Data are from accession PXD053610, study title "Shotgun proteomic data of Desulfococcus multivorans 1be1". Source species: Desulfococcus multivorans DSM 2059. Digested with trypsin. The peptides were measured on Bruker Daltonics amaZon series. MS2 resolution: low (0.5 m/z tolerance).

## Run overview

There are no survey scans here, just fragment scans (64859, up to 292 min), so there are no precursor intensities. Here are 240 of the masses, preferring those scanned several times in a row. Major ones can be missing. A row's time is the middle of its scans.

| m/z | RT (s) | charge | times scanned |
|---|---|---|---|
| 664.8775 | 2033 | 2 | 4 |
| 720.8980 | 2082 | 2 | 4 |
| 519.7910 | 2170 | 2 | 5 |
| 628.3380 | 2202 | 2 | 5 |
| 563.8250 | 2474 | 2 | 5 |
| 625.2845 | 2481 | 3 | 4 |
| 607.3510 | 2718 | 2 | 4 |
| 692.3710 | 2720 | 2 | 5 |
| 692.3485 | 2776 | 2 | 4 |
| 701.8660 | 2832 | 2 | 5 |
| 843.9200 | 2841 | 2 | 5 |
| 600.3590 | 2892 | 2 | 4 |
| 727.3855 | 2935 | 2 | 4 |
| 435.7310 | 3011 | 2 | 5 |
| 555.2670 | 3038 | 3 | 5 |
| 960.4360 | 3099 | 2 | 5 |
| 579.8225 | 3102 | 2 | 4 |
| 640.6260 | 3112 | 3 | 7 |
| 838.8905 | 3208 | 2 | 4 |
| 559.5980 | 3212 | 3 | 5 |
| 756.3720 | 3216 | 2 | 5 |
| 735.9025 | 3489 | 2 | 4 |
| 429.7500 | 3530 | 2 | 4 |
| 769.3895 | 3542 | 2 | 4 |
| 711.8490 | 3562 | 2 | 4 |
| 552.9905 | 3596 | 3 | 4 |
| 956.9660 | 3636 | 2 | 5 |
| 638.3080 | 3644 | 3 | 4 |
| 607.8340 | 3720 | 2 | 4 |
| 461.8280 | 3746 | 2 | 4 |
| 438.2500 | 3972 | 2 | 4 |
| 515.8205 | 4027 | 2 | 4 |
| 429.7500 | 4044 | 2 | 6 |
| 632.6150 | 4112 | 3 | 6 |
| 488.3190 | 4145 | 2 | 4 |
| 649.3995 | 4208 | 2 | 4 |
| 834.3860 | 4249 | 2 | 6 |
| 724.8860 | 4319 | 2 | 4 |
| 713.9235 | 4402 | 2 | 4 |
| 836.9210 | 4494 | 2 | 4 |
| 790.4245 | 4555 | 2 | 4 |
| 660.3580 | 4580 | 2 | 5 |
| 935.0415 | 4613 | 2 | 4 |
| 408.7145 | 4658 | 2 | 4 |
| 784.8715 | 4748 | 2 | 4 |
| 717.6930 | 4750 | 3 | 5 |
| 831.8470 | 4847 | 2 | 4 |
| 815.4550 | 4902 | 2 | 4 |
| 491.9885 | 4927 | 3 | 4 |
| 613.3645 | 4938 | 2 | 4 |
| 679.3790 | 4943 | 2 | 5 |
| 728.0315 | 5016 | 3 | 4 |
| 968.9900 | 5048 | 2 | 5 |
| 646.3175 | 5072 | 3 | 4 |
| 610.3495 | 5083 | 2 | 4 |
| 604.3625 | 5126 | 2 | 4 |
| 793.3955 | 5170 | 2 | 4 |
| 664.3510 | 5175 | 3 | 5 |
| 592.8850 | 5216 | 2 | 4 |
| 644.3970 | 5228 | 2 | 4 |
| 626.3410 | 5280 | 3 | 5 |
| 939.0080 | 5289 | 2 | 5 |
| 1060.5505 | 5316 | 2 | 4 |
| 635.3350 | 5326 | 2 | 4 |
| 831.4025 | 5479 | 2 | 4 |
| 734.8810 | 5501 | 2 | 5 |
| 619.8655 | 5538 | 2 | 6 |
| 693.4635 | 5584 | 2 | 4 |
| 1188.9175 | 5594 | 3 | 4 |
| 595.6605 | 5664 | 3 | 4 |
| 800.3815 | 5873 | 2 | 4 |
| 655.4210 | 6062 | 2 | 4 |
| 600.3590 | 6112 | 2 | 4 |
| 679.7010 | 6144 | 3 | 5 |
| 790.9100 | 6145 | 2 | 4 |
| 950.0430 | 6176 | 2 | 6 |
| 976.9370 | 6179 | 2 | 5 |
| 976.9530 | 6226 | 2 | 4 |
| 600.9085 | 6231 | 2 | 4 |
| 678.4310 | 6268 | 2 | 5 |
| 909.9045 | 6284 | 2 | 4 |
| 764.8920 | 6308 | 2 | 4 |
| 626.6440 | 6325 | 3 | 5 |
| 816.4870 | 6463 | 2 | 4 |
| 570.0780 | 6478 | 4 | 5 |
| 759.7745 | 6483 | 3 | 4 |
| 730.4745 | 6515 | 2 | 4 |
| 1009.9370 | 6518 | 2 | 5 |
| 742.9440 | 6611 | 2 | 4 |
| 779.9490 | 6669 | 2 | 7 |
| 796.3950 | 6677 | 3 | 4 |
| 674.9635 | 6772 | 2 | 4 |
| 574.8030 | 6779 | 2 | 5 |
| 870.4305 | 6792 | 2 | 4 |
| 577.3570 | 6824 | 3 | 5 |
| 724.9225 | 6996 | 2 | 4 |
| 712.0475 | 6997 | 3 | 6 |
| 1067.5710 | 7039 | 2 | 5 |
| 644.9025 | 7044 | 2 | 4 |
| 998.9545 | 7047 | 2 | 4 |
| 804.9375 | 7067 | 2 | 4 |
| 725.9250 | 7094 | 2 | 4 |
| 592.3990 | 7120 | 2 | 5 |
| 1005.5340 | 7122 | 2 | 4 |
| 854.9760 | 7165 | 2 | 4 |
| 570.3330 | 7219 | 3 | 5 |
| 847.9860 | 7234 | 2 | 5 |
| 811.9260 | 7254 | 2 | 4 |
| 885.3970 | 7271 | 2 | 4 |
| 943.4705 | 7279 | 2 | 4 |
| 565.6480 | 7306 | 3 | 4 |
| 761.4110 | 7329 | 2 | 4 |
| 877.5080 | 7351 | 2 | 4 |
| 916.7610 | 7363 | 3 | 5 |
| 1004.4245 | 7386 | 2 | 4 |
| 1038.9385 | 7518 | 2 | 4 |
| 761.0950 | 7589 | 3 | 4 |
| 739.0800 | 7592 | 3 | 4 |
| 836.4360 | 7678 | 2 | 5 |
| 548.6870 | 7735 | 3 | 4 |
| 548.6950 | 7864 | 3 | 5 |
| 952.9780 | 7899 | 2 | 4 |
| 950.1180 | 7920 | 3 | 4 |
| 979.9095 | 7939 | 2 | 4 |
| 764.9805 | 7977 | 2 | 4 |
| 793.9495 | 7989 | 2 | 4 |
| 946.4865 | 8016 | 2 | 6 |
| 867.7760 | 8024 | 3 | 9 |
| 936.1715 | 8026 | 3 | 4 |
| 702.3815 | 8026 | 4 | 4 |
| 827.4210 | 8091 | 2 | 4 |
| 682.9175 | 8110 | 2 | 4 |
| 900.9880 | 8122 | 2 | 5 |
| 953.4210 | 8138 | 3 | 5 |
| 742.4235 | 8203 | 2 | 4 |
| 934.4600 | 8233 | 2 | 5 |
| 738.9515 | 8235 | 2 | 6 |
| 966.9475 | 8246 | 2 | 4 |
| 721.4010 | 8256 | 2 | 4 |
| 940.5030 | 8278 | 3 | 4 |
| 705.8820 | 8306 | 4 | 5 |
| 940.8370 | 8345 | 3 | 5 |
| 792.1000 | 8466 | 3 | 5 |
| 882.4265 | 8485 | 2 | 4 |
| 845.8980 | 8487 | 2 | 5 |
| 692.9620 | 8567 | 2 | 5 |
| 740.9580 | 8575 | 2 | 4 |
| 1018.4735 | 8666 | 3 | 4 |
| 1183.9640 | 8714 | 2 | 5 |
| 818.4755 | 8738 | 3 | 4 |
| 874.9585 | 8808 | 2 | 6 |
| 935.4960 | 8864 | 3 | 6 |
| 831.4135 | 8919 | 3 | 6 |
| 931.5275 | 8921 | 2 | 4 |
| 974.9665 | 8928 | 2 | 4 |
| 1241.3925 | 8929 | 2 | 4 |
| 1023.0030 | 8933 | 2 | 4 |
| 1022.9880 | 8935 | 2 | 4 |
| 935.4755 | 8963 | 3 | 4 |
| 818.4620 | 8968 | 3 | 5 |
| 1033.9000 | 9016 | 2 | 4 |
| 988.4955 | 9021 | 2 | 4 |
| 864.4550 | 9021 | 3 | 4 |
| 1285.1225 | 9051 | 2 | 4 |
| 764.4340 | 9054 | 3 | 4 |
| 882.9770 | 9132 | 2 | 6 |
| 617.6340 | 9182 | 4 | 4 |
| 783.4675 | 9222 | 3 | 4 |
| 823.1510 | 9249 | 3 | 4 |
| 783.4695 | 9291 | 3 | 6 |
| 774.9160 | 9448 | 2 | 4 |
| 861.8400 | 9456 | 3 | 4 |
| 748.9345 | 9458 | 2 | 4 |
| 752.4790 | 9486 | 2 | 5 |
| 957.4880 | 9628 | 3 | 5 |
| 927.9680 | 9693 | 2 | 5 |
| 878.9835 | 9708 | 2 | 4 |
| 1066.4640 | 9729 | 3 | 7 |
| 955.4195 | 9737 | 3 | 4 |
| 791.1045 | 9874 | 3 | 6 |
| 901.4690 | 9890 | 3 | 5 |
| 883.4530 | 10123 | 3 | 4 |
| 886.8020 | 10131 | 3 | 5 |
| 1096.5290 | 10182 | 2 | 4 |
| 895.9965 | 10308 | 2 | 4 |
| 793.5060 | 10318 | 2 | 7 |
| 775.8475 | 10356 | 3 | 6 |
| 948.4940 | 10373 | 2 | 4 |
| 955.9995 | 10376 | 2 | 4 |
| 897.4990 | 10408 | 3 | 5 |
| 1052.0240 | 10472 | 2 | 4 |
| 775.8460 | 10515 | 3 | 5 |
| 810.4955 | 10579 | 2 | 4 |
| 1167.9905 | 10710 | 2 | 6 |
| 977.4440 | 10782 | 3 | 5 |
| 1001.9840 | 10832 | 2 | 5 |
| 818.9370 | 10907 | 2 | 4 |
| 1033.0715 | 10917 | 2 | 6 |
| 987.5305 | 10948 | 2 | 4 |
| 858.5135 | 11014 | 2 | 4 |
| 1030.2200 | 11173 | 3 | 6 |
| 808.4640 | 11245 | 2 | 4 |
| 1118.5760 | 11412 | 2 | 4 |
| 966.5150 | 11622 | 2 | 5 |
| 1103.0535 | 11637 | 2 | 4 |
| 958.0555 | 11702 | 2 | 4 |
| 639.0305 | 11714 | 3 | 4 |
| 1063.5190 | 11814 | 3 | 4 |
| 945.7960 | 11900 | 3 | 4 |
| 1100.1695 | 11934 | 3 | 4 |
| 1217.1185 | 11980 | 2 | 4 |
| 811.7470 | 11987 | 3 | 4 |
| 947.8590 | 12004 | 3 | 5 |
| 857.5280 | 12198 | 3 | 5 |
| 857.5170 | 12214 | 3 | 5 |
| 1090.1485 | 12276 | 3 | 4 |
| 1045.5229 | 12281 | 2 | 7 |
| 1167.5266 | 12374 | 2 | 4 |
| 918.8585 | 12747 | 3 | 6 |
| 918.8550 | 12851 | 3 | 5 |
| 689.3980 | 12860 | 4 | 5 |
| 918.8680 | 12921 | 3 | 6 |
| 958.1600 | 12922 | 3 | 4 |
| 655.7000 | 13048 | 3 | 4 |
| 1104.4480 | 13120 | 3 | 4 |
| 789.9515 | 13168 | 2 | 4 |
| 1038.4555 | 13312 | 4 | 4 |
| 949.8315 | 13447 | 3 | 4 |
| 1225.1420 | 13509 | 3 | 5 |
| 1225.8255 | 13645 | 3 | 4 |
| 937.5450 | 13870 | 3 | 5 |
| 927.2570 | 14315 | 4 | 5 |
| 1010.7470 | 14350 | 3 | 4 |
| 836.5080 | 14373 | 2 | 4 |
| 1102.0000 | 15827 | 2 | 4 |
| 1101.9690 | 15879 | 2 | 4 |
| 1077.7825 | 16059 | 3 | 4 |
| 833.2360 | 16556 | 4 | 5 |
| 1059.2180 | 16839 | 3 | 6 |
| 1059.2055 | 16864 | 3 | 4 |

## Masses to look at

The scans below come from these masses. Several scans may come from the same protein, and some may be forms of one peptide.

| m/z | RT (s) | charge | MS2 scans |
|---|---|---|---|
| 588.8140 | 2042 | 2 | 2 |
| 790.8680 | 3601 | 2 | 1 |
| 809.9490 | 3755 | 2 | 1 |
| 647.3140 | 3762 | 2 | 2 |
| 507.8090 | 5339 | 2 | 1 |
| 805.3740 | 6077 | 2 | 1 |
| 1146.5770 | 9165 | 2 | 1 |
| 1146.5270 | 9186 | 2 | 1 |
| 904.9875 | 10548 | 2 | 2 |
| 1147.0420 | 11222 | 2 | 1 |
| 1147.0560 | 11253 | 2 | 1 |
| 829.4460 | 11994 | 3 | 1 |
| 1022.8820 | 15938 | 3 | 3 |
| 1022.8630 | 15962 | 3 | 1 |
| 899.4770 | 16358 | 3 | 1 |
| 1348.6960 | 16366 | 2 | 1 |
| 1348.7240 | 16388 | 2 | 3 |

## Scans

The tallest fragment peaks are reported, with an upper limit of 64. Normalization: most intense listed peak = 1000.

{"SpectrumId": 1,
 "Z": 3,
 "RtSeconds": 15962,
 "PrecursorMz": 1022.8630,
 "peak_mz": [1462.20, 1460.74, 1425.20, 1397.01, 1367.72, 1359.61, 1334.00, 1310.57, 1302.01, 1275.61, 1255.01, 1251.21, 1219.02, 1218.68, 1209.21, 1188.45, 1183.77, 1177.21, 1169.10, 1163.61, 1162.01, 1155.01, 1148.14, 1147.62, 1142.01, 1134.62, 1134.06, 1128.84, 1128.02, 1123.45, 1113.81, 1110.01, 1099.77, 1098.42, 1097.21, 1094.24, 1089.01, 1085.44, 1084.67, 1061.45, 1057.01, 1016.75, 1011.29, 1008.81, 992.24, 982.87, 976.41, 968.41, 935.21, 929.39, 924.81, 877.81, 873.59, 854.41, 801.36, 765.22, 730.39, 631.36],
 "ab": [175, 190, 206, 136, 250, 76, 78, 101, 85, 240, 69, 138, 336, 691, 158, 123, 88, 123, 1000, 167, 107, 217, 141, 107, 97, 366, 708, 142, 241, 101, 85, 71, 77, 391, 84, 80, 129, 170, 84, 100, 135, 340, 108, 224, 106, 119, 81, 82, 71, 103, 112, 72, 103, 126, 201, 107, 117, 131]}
Candidates, best first:
1. IEKEVVDPEDVEMLQDLVLAAVNDALAK	highly likely
From: Nucleoid-associated protein dsmv_1579 (dsmv_1579, S7TZI2)
Marked peaks: b21^2+ = 1169.10; b20^2+ = 1134.06; b22^2+ = 1218.68; b19^2+ = 1098.42; prec-18^3+ = 1016.75; y21^2+ = 1128.02; b26^2+ = 1425.20; y8 = 801.36; b27^2+ = 1460.74; y6 = 631.36; y9-18 = 854.41; y7 = 730.39; b17^2+ = 992.24; y11 = 1084.67; b25-18^2+ = 1359.61; b15^2+ = 877.81

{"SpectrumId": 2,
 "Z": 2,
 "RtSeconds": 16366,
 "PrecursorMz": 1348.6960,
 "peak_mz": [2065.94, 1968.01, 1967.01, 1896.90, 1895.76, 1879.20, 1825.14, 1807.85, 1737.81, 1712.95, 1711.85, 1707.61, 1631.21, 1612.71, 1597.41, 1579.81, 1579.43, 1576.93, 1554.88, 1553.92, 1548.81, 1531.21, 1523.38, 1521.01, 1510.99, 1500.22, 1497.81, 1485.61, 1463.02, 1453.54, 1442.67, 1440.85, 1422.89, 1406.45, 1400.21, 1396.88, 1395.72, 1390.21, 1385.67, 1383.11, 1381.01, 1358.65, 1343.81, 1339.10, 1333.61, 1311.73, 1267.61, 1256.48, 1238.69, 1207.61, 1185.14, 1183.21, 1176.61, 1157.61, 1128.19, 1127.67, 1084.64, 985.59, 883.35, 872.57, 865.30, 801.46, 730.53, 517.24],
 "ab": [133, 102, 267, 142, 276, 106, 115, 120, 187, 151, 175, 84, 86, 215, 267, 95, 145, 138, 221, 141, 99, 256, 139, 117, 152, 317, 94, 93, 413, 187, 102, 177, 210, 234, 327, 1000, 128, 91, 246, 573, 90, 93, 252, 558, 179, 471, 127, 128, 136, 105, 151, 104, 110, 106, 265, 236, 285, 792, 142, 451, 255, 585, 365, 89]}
Against scan 1, the neutral mass is about 370.19 Da lighter. Shared peaks include that scan's y7, y8, y11 and y21^2+.
Candidates, best first:
1. EVVDPEDVEMLQDLVLAAVNDALAK	almost certain
From: Nucleoid-associated protein dsmv_1579 (dsmv_1579, S7TZI2)
Marked peaks: y10 = 985.59; y8 = 801.46; y9 = 872.57; y7 = 730.53; y11 = 1084.64; b18 = 1967.01; y21^2+ = 1127.67; b14 = 1612.71; y14-18 = 1422.89; y14 = 1440.85; b15 = 1711.85; y22^2+ = 1185.14; b15 M+1 = 1712.95; b8 = 883.35; y15 = 1553.92; b11-18 = 1238.69; b19 = 2065.94; b11 = 1256.48; b16-17 = 1807.85; b18 M+1 = 1968.01; y5 = 517.24

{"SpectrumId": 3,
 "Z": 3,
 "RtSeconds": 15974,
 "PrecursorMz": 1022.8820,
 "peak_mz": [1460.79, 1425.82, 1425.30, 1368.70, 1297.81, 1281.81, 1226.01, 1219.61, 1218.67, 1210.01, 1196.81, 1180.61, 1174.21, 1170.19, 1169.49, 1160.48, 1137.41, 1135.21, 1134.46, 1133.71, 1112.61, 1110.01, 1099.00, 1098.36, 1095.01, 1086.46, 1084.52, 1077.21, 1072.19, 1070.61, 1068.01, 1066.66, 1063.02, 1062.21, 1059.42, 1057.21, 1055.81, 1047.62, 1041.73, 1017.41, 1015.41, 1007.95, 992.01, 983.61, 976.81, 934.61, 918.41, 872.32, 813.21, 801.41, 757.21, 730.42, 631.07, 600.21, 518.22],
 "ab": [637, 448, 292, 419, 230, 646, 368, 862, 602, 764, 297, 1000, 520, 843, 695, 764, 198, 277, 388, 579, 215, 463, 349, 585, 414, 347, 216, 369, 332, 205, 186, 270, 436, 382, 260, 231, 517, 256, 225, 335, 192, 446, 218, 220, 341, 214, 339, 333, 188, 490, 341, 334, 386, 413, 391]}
Same precursor as scan 1 and at about the same time. Recurring here: that scan's b20^2+, b21^2+, b22^2+, b26^2+, b27^2+, y7, y8 and y11.
Candidates, best first:
1. IEKEVVDPEDVEMLQDLVLAAVNDALAK	highly likely
From: Nucleoid-associated protein dsmv_1579 (dsmv_1579, S7TZI2)
Marked peaks: b21^2+ = 1169.49; b27^2+ = 1460.79; b22^2+ = 1218.67; b19^2+ = 1098.36; b20^2+ = 1133.71; y8 = 801.41; b25^2+ = 1368.70; y7 = 730.42; y9 = 872.32; b26^2+ = 1425.30; y11-18 = 1066.66; b18^2+ = 1041.73; b17^2+ = 992.01; y11 = 1084.52; b10-17 = 1137.41

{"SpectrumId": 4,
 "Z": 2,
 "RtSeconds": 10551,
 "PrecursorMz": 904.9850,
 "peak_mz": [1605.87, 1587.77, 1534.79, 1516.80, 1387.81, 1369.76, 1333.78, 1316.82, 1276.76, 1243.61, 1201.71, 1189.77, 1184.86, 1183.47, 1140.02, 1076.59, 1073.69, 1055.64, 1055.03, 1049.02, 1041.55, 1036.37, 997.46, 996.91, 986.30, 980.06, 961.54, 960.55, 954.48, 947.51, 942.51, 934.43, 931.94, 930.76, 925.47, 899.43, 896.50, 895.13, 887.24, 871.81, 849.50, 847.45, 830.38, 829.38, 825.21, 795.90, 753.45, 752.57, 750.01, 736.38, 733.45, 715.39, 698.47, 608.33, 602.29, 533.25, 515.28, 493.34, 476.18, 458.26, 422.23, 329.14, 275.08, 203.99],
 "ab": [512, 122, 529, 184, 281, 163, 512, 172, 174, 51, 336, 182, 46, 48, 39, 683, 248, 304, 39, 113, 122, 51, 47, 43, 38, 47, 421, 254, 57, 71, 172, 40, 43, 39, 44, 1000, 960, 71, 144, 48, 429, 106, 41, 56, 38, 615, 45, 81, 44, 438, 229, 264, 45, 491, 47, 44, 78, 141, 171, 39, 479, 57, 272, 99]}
Candidates, best first:
1. AFSGIGSLNLLQDAFAGK	almost certain
From: RNA binding S1 domain protein (dsmv_2230, S7TWH3)
Marked peaks: y10 = 1076.59; y16^2+ = 795.90; b15 = 1534.79; b16 = 1605.87; y13 = 1333.78; y6 = 608.33; y4 = 422.23; y7 = 736.38; y8 = 849.50; b12 = 1201.71; b11-18 = 1055.64; b14 = 1387.81; y3 = 275.08; b8-18 = 715.39; b10 = 960.55; b11 = 1073.69; b8 = 733.45; b15-18 = 1516.80; y11 = 1189.77; y12 = 1276.76; b10-18 = 942.51; b13 = 1316.82; b5 = 476.18; b14-18 = 1369.76; y5 = 493.34; b16-18 = 1587.77; b9 = 847.45; y2 = 203.99; y15^2+ = 752.57; b6-18 = 515.28; b9-18 = 829.38; b7-18 = 602.29; b6 = 533.25; b5-18 = 458.26

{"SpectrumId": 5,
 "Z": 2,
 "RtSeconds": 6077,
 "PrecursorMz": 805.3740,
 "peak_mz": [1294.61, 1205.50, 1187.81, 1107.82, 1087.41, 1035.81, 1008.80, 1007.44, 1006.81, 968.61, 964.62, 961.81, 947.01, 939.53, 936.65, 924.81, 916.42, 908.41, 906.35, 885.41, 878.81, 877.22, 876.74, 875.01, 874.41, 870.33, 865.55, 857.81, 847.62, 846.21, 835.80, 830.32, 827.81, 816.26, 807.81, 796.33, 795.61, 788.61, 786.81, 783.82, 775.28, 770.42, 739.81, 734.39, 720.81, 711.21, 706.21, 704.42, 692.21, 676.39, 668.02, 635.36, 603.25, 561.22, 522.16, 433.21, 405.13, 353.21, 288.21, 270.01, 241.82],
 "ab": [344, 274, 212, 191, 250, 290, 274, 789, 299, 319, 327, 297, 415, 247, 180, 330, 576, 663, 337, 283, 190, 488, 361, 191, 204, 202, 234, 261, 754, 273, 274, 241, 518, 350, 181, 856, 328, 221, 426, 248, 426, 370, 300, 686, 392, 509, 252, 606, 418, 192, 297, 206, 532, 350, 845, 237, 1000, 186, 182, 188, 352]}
Candidates, best first:
1. MVDSGLMTADAITER	almost certain
From: Isoprenyl transferase (dsmv_2173, S7TWE6)
Marked peaks: y3 = 405.13; prec-18^2+ = 796.33; y9 = 1007.44; b7 = 734.39; y6 = 704.42; b6 = 603.25; y7 = 775.28; b9 = 906.35; y14^2+ = 739.81; b12 = 1205.50; b4 = 433.21

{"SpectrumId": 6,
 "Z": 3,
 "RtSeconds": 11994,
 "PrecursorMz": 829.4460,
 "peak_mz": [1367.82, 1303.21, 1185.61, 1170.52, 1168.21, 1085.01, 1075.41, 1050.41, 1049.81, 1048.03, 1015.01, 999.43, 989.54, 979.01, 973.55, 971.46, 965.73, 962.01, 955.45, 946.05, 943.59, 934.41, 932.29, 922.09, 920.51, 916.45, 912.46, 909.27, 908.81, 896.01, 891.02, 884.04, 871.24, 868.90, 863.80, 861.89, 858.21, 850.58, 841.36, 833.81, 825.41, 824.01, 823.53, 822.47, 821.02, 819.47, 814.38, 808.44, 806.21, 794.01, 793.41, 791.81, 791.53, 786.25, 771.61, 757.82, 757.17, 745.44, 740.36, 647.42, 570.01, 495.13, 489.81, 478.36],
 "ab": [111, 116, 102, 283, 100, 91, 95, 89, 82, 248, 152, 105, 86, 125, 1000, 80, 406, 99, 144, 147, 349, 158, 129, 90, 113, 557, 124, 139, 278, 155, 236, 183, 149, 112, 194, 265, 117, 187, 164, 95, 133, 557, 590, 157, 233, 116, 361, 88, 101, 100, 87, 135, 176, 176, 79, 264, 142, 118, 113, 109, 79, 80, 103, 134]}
Candidates, best first: none found

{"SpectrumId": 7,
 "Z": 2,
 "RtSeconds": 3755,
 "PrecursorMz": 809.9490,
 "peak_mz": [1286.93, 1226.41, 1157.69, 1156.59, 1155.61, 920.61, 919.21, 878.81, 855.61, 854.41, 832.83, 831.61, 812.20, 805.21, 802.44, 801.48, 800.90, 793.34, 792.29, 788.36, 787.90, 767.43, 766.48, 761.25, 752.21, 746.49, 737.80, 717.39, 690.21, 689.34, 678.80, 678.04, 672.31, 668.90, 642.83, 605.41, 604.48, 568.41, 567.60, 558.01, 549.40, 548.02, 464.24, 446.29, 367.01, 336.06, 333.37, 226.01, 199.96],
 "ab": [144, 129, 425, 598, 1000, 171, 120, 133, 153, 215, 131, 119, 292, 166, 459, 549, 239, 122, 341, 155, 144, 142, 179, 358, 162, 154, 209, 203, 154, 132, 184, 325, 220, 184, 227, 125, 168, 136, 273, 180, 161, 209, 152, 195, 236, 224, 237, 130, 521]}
Candidates, best first:
1. TYAKPQAAALGTLGEK	almost certain
From: RNA binding S1 domain protein (dsmv_2230, S7TWH3)
Marked peaks: y12 = 1155.61; y12 M+1 = 1156.59; y14^2+ = 678.04; prec-18^2+ = 800.90; y13^2+ = 642.83; b3 = 336.06; b6-17 = 672.31; y7 = 717.39; y4 = 446.29; y8 = 788.36; b4 = 464.24; b6 = 689.34

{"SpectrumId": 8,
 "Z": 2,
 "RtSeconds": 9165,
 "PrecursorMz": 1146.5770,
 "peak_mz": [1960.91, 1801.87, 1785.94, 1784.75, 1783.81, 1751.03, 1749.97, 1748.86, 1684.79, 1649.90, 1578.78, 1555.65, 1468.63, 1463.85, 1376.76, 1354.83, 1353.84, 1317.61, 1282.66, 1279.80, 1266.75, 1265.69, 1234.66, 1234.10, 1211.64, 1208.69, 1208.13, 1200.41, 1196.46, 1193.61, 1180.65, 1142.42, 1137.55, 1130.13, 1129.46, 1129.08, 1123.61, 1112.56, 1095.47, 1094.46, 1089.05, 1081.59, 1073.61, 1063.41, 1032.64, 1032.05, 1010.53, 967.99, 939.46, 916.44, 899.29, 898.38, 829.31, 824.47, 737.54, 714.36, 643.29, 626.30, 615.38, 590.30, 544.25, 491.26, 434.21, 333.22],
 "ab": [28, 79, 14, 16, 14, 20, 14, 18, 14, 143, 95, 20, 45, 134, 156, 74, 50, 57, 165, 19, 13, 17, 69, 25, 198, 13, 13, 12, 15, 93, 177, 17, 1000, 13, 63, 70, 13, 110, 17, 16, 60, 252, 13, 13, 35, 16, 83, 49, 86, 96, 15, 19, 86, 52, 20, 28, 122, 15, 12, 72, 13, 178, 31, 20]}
Candidates, best first:
1. DNQWVADSPVVAADSFVGTGTR	almost certain
From: Uncharacterized protein (dsmv_0227, S7TNR0)
Marked peaks: prec-18^2+ = 1137.55; y11 = 1081.59; b11 = 1211.64; y5 = 491.26; y12 = 1180.65; b12 = 1282.66; y14 = 1376.76; y17 = 1649.90; y15 = 1463.85; b5 = 643.29; b10 = 1112.56; b8 = 916.44; y16 = 1578.78; b11-18 = 1193.61; b7 = 829.31; y9 = 939.46; y10 = 1010.53; b17 = 1801.87; y6 = 590.30; y21^2+ = 1089.05; y8 = 824.47; b13 = 1353.84; y19^2+ = 967.99; b14 = 1468.63; y4 = 434.21; b6 = 714.36; b15 = 1555.65; y3 = 333.22; b8-18 = 898.38; b10-17 = 1095.47; b5-17 = 626.30; b16-18 = 1684.79; b4 = 544.25

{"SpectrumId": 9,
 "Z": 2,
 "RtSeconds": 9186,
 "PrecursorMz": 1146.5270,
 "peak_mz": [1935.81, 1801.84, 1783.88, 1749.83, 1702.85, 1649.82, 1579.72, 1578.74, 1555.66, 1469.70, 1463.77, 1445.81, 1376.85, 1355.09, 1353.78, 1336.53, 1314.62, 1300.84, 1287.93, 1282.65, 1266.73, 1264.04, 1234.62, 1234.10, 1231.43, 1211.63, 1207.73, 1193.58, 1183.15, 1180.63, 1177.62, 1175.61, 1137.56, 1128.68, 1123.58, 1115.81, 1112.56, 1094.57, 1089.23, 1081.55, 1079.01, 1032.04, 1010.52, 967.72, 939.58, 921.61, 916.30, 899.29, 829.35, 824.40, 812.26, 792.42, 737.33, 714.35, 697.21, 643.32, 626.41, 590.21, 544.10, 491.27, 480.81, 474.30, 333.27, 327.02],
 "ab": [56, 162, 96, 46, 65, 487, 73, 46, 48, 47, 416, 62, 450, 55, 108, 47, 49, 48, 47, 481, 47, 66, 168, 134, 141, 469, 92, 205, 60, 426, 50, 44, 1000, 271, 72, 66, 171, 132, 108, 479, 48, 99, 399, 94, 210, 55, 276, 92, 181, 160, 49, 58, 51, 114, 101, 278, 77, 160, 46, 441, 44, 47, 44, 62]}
The same precursor as scan 8 and at about the same time. Recurring here: scan 8's y10, y11, y12, y14, y15, y16, y17 and y21^2+.
Candidates, best first:
1. DNQWVADSPVVAADSFVGTGTR	almost certain
From: Uncharacterized protein (dsmv_0227, S7TNR0)
Marked peaks: prec-18^2+ = 1137.56; y17 = 1649.82; b12 = 1282.65; y11 = 1081.55; b11 = 1211.63; y14 = 1376.85; y5 = 491.27; y12 = 1180.63; y15 = 1463.77; y10 = 1010.52; b5 = 643.32; b8 = 916.30; y9 = 939.58; b11-18 = 1193.58; b7 = 829.35; b10 = 1112.56; b17 = 1801.84; y6 = 590.21; y8 = 824.40; b10-18 = 1094.57; b6 = 714.35; b13 = 1353.78; y21^2+ = 1089.23; b6-17 = 697.21; y20^2+ = 1032.04; b17-18 = 1783.88; b8-17 = 899.29; b5-17 = 626.41; b16 = 1702.85; y15-18 = 1445.81; y9-18 = 921.61; y7 = 737.33; b7-17 = 812.26; b15 = 1555.66; y5-17 = 474.30; b13-17 = 1336.53; y16 = 1578.74; b4 = 544.10; y3 = 333.27

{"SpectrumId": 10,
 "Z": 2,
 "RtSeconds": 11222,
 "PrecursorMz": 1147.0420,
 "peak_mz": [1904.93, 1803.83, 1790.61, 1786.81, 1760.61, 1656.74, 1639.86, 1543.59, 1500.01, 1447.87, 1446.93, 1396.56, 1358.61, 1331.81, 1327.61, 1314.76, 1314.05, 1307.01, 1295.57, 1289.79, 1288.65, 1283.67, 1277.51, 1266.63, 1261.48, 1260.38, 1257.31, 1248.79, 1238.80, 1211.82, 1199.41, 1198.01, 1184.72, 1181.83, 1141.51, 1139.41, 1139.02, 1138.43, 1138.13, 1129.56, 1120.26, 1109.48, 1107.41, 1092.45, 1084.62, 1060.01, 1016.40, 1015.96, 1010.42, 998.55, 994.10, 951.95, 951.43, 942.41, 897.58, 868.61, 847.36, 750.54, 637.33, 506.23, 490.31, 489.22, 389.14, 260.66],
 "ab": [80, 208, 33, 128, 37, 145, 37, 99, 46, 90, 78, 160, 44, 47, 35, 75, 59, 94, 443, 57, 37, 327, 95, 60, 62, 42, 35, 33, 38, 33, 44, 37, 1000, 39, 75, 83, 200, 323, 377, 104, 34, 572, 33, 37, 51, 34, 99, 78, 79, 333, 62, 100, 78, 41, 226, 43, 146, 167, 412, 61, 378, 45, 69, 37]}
Candidates, best first:
1. YVENPEDYVGETFLFTITR	almost certain
From: RNA binding S1 domain protein (dsmv_2230, S7TWH3)
Marked peaks: y10 = 1184.72; b9 = 1109.48; b11 = 1295.57; y5 = 637.33; y4 = 490.31; prec-18^2+ = 1138.13; y8 = 998.55; y11 = 1283.67; y7 = 897.58; b15 = 1803.83; y6 = 750.54; b12 = 1396.56; b7 = 847.36; b14 = 1656.74; b15-17 = 1786.81; y16^2+ = 951.95; b13 = 1543.59; y17^2+ = 1016.40; b11-18 = 1277.51; b16 = 1904.93; b8 = 1010.42; y3 = 389.14; b4 = 506.23; y11-17 = 1266.63; b4-17 = 489.22; b14-17 = 1639.86; b9-17 = 1092.45

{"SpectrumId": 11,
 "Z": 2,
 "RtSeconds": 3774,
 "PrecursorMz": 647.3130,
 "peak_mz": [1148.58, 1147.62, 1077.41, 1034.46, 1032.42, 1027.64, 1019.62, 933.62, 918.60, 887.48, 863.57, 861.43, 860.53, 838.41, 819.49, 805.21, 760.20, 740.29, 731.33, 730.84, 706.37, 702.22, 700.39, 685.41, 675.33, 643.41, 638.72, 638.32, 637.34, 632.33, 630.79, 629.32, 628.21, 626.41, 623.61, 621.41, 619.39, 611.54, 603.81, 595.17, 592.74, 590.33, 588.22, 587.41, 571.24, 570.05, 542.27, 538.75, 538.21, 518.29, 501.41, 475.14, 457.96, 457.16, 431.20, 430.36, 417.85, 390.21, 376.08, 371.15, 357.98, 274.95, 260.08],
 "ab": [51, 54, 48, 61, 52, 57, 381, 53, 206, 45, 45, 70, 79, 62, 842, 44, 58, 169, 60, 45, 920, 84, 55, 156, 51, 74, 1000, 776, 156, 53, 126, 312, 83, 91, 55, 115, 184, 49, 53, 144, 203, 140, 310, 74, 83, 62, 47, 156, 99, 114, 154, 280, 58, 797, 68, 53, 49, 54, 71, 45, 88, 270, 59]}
Candidates, best first:
1. NC[Carbamidomethyl]TVLSTEELK	almost certain
From: Uncharacterized protein (dsmv_0227, S7TNR0)
Marked peaks: prec-18^2+ = 638.72; y6 = 706.37; y7 = 819.49; b4-18 = 457.16; y9 = 1019.62; b5 = 588.22; b4 = 475.14; b2 = 274.95; y8 = 918.60; y5 = 619.39; y9-18^2+ or y4-17 = 501.41; y10^2+ = 590.33; y4 = 518.29; b5-17 = 571.24; b3 = 376.08; b9 = 1034.46; y2 = 260.08; b4-18 M+1 = 457.96; b10 = 1147.62; b6 = 675.33; y3-18 = 371.15; b8-18 = 887.48

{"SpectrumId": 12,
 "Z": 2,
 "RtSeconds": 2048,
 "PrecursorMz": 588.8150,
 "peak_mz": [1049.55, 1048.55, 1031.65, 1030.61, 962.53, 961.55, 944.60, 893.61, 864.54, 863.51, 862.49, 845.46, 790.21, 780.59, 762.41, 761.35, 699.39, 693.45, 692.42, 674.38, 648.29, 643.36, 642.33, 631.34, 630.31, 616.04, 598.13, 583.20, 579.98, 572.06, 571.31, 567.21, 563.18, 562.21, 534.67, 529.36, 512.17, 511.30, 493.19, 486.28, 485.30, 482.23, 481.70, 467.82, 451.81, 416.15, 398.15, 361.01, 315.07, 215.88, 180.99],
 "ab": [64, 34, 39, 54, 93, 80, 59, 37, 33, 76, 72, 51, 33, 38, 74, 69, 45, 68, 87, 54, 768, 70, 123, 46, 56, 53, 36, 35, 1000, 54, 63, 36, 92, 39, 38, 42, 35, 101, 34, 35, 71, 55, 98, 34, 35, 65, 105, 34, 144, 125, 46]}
Candidates, best first:
1. SQVTLYSGGHK	almost certain
From: Uncharacterized protein (dsmv_0227, S7TNR0)
Marked peaks: prec-18^2+ = 579.98; y6 = 648.29; b3 = 315.07; b2 = 215.88; y4 or b4-18 = 398.15; b5-18 = 511.30; y9^2+ = 481.70; b6 = 692.42; y9 = 961.55; b7-17 = 762.41; y8 = 862.49; y5 = 485.30; b4 = 416.15; y6-18 = 630.31; b6-18 = 674.38; b10 = 1030.61; y8-17 = 845.46; b5 = 529.36; b10 M+1 = 1031.65; b9 = 893.61

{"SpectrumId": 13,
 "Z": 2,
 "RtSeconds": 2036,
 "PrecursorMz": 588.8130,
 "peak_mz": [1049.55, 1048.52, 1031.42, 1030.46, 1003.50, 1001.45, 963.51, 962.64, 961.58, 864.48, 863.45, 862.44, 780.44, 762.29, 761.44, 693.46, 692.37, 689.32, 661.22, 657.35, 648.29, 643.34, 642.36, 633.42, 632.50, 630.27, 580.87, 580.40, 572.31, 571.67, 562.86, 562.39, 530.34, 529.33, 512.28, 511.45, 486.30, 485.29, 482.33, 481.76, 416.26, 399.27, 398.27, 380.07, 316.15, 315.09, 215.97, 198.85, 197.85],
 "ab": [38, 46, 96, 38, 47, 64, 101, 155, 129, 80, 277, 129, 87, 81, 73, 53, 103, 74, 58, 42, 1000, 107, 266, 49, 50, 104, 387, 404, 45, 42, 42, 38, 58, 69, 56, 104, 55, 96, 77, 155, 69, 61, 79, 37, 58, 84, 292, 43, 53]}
Same precursor as scan 12 and at about the same time. Shared peaks include that scan's b4, b5, b6, b10, y5, y6, y8 and y9.
Candidates, best first:
1. SQVTLYSGGHK	almost certain
From: Uncharacterized protein (dsmv_0227, S7TNR0)
Marked peaks: y6 = 648.29; b2 = 215.97; y9 = 961.58; y8 = 862.44; y6-18 = 630.27; b6 = 692.37; y5 = 485.29; b3 = 315.09; b7-17 = 762.29; b4 = 416.26; b5 = 529.33; b6 M+1 = 693.46; b10 = 1030.46

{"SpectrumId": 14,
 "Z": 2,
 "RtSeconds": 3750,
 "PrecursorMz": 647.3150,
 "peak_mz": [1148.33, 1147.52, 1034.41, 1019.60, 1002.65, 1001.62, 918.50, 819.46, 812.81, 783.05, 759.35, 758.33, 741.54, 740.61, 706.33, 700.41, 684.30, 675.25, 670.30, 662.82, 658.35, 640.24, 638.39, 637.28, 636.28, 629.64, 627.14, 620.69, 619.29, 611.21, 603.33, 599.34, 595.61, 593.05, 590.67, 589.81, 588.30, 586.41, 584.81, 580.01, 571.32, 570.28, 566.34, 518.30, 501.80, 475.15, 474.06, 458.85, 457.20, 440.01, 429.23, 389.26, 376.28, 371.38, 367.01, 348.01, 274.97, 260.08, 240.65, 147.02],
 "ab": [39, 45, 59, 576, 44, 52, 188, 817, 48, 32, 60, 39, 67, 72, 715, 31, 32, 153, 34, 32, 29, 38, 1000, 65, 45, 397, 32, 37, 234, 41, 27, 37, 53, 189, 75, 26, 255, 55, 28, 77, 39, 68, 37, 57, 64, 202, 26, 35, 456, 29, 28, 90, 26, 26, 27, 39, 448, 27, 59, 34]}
Same precursor as scan 11 and at about the same time. The peaks in common include that scan's b10, y2, y4, y5, y6, y7, y8 and y9.
Candidates, best first:
1. NC[Carbamidomethyl]TVLSTEELK	almost certain
From: Uncharacterized protein (dsmv_0227, S7TNR0)
Marked peaks: prec-18^2+ = 638.39; y7 = 819.46; y6 = 706.33; y9 = 1019.60; b4-18 = 457.20; b2 = 274.97; b5 = 588.30; y5 = 619.29; b4 = 475.15; y8 = 918.50; b6 = 675.25; y3 = 389.26; b5-18 = 570.28; b7-17 = 759.35; b9 = 1034.41; y4 = 518.30; y9-18 = 1001.62; b10 = 1147.52; b10 M+1 = 1148.33; b7-18 = 758.33; y1 = 147.02; b6-17 = 658.35; y2 = 260.08

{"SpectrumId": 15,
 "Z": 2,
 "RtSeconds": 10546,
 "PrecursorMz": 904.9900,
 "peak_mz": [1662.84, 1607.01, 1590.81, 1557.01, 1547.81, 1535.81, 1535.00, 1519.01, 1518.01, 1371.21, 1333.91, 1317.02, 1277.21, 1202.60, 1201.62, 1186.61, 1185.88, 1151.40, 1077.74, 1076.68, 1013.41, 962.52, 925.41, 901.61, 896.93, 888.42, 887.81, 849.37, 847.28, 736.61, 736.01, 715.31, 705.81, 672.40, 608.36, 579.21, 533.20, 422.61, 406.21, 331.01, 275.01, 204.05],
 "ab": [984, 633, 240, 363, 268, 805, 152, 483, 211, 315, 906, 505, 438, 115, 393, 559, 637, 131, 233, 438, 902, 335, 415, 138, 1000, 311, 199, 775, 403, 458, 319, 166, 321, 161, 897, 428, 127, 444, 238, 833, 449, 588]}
The same precursor as scan 4 and at about the same time. The peaks in common include scan 4's b15, y2, y3, y6, y7, y8, y10 and y13.
Candidates, best first:
1. AFSGIGSLNLLQDAFAGK	almost certain
From: RNA binding S1 domain protein (dsmv_2230, S7TWH3)
Marked peaks: prec-17^2+ = 896.93; b17 = 1662.84; y13 = 1333.91; y6 = 608.36; y8 = 849.37; y2 = 204.05; y7 = 736.61; y3 = 275.01; y10 = 1076.68; b9 = 847.28; b12 = 1201.62; y9 = 962.52; y16 = 1590.81; y10 M+1 = 1077.74; b8-18 = 715.31; b15 = 1535.00; b6 = 533.20; b12 M+1 = 1202.60

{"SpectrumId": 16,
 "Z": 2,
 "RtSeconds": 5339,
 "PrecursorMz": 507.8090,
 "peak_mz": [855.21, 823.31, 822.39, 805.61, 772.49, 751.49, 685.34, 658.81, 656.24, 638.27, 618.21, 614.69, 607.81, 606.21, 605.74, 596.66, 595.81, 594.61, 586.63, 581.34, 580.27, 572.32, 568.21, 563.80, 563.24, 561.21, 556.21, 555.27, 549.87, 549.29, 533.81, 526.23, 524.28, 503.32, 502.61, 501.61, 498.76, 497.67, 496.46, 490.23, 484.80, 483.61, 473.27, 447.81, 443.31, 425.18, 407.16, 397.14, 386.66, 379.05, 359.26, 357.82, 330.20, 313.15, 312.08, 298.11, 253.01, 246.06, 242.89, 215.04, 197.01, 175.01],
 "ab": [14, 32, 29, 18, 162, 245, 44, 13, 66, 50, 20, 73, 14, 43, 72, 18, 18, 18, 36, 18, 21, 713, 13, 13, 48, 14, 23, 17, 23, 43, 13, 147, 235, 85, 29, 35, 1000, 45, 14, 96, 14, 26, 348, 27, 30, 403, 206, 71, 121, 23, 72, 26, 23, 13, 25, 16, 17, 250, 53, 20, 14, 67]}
Candidates, best first:
1. EISIVNIAR	almost certain
From: Putative Succinate dehydogenase/fumarate reductase (dsmv_2442, S7V5W6)
Marked peaks: prec-18^2+ = 498.76; y5 = 572.32; b4-18 = 425.18; y4 = 473.27; y2 = 246.06; b7-18 = 751.49; b5-18 = 524.28; y7 = 772.49; y7^2+ = 386.66; y3 = 359.26; y1 = 175.01; b6 = 656.24; b6-18 = 638.27; y6 = 685.34; b8-17 = 823.31; b8-18 = 822.39; b3-18 = 312.08; b3 = 330.20; a2 = 215.04

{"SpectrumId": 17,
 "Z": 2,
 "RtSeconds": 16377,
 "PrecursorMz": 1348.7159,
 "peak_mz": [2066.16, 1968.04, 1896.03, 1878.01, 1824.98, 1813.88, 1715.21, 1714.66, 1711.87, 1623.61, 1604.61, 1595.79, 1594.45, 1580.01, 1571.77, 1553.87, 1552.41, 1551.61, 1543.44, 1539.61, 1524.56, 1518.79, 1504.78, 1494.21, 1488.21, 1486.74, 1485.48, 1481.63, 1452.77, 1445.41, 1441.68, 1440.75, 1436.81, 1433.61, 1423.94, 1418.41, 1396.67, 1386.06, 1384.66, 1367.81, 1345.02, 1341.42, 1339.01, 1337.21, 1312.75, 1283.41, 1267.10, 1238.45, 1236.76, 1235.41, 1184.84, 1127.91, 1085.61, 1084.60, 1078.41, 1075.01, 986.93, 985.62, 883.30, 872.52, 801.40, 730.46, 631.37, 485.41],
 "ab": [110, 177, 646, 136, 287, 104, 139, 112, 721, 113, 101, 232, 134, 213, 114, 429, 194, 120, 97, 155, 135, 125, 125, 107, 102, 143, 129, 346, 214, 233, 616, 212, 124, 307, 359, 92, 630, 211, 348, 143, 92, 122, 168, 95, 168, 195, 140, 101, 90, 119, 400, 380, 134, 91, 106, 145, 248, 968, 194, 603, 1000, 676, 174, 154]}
Same precursor as scan 2 and at about the same time. The peaks in common include scan 2's y7, y8, y9, y10, y11, y14, y15 and y21^2+.
Candidates, best first:
1. EVVDPEDVEMLQDLVLAAVNDALAK	almost certain
From: Nucleoid-associated protein dsmv_1579 (dsmv_1579, S7TZI2)
Marked peaks: y8 = 801.40; y10 = 985.62; b15 = 1711.87; y7 = 730.46; b17 = 1896.03; y9 = 872.52; y15 = 1553.87; y21^2+ = 1127.91; b12 = 1384.66; b13-18 = 1481.63; b16 = 1824.98; b14-17 = 1595.79; y14 = 1440.75; b8 = 883.30; y6 = 631.37; y13 = 1312.75; b17-18 = 1878.01; b19 = 2066.16; y17 = 1813.88; y11 = 1084.60

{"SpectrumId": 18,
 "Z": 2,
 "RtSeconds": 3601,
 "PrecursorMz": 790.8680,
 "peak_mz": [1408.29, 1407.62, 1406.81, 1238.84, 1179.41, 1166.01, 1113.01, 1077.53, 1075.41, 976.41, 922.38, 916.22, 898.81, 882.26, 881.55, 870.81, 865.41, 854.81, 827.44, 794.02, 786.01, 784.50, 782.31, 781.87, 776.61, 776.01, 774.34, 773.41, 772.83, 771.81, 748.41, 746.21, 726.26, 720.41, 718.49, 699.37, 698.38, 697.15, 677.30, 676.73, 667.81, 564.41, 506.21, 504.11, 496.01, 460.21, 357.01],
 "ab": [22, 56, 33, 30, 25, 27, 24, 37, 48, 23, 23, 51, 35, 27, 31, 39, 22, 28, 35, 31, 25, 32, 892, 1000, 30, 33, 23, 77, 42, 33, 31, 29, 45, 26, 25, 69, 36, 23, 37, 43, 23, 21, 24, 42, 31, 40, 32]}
Candidates, best first:
1. EVNYTFEGHTVER	highly likely
From: Uncharacterized protein (dsmv_0227, S7TNR0)
Marked peaks: prec-18^2+ = 781.87; y9 = 1075.41; y4 = 504.11; b9 = 1077.53; y6 = 698.38; y7 = 827.44; b12 = 1406.81; b4 = 506.21; b8-18 = 922.38; b7-18 = 865.41

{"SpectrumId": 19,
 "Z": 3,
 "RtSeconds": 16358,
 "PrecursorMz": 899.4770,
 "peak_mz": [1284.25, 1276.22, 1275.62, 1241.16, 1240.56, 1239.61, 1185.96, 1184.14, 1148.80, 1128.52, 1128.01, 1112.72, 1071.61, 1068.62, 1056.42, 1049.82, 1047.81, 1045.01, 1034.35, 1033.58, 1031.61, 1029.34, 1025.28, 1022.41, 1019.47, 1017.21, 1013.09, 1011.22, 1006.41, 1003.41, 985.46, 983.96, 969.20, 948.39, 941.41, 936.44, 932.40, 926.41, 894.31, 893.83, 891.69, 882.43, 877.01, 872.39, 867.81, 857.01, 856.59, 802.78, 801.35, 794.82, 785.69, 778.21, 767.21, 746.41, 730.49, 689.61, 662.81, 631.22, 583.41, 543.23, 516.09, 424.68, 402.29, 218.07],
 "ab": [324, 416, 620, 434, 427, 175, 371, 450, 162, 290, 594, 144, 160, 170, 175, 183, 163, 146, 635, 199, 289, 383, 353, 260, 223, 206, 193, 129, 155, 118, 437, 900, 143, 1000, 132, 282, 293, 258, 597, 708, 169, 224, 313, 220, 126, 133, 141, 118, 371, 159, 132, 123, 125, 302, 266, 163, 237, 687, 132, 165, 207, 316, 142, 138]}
Same neutral mass as scan 17, in a different charge state and at about the same time. The peaks in common include scan 17's y6, y7, y8, y9, y10 and y21^2+.
Candidates, best first:
1. EVVDPEDVEMLQDLVLAAVNDALAK	highly likely
From: Nucleoid-associated protein dsmv_1579 (dsmv_1579, S7TZI2)
Marked peaks: b17^2+ = 948.39; b18^2+ = 983.96; y6 = 631.22; b24^2+ = 1275.62; y21^2+ = 1128.01; y10 = 985.46; b23^2+ = 1240.56; y8 = 801.35; y24^2+ = 1284.25; y7 = 730.49; y9 = 872.39; b19^2+ = 1033.58; y4 = 402.29; b15^2+ = 856.59; y2 = 218.07

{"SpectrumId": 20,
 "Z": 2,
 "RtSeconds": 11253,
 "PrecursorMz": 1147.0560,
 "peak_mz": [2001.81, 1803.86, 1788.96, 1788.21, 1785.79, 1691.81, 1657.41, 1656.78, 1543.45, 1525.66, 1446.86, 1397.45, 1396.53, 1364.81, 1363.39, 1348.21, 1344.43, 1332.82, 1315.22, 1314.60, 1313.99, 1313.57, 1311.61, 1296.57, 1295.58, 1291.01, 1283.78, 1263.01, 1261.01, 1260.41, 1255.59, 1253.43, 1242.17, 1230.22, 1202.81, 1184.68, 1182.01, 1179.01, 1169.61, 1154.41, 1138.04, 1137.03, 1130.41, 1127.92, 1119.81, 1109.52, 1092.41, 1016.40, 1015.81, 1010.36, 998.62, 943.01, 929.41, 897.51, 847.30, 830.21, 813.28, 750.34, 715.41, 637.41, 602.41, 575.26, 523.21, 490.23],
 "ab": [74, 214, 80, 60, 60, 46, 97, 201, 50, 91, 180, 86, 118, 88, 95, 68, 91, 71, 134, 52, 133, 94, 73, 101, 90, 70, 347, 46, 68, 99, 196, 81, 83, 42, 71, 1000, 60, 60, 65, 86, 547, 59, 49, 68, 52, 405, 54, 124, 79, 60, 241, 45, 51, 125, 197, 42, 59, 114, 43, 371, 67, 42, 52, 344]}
Same precursor as scan 10. Shared peaks include that scan's y4, y5, y6, y7, y8, y10, y11 and y17^2+.
Candidates, best first:
1. YVENPEDYVGETFLFTITR	almost certain
From: RNA binding S1 domain protein (dsmv_2230, S7TWH3)
Marked peaks: y10 = 1184.68; prec-18^2+ = 1138.04; b9 = 1109.52; y5 = 637.41; y11 = 1283.78; y4 = 490.23; y8 = 998.62; b15 = 1803.86; b14 = 1656.78; b7 = 847.30; y12 = 1446.86; y7 = 897.51; y17^2+ = 1016.40; b12 = 1396.53; y6 = 750.34; b13-18 = 1525.66; b11 = 1295.58; b12 M+1 = 1397.45; b15-18 = 1785.79; b8 = 1010.36; b9-17 = 1092.41; b6-17 = 715.41; a5 = 575.26; b7-17 = 830.21

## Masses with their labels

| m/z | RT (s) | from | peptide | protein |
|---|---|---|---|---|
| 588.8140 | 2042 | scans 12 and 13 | SQVTLYSGGHK | Uncharacterized protein (S7TNR0) |
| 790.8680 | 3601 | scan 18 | EVNYTFEGHTVER | Uncharacterized protein (S7TNR0) |
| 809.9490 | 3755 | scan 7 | TYAKPQAAALGTLGEK | RNA binding S1 domain protein (S7TWH3) |
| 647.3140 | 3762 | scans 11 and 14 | NC[Carbamidomethyl]TVLSTEELK | Uncharacterized protein (S7TNR0) |
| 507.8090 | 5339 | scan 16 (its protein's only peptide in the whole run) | EISIVNIAR | Putative Succinate dehydogenase/fumarate reductase (S7V5W6) (rests on one peptide) |
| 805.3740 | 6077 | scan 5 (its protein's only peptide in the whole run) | MVDSGLMTADAITER | Isoprenyl transferase (S7TWE6) (rests on one peptide) |
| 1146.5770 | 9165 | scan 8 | DNQWVADSPVVAADSFVGTGTR | Uncharacterized protein (S7TNR0) |
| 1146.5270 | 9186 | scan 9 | DNQWVADSPVVAADSFVGTGTR | Uncharacterized protein (S7TNR0) |
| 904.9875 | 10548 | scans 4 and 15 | AFSGIGSLNLLQDAFAGK | RNA binding S1 domain protein (S7TWH3) |
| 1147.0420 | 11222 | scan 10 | YVENPEDYVGETFLFTITR | RNA binding S1 domain protein (S7TWH3) |
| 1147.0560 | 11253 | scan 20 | YVENPEDYVGETFLFTITR | RNA binding S1 domain protein (S7TWH3) |
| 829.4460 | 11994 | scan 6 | unknown | - |
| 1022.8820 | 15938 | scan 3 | IEKEVVDPEDVEMLQDLVLAAVNDALAK | Nucleoid-associated protein dsmv_1579 (S7TZI2) |
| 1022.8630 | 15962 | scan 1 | IEKEVVDPEDVEMLQDLVLAAVNDALAK | Nucleoid-associated protein dsmv_1579 (S7TZI2) |
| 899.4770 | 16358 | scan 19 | EVVDPEDVEMLQDLVLAAVNDALAK | Nucleoid-associated protein dsmv_1579 (S7TZI2) |
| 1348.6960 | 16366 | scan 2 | EVVDPEDVEMLQDLVLAAVNDALAK | Nucleoid-associated protein dsmv_1579 (S7TZI2) |
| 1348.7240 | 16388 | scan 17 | EVVDPEDVEMLQDLVLAAVNDALAK | Nucleoid-associated protein dsmv_1579 (S7TZI2) |

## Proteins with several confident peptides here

- Scans 1, 2, 3, 17 and 19: 2 peptides of Nucleoid-associated protein dsmv_1579 (dsmv_1579, S7TZI2). These scans cover residues 54-81 of its 104 residues.
- Scans 4, 7, 10, 15 and 20: 3 peptides of RNA binding S1 domain protein (dsmv_2230, S7TWH3). These scans cover residues 99-116, 151-169 and 459-474 of its 484 residues.
- Scans 8, 9, 11, 12, 13, 14 and 18: 4 peptides of Uncharacterized protein (dsmv_0227, S7TNR0). These scans cover residues 5-15, 32-44, 47-57 and 142-163 of its 185 residues.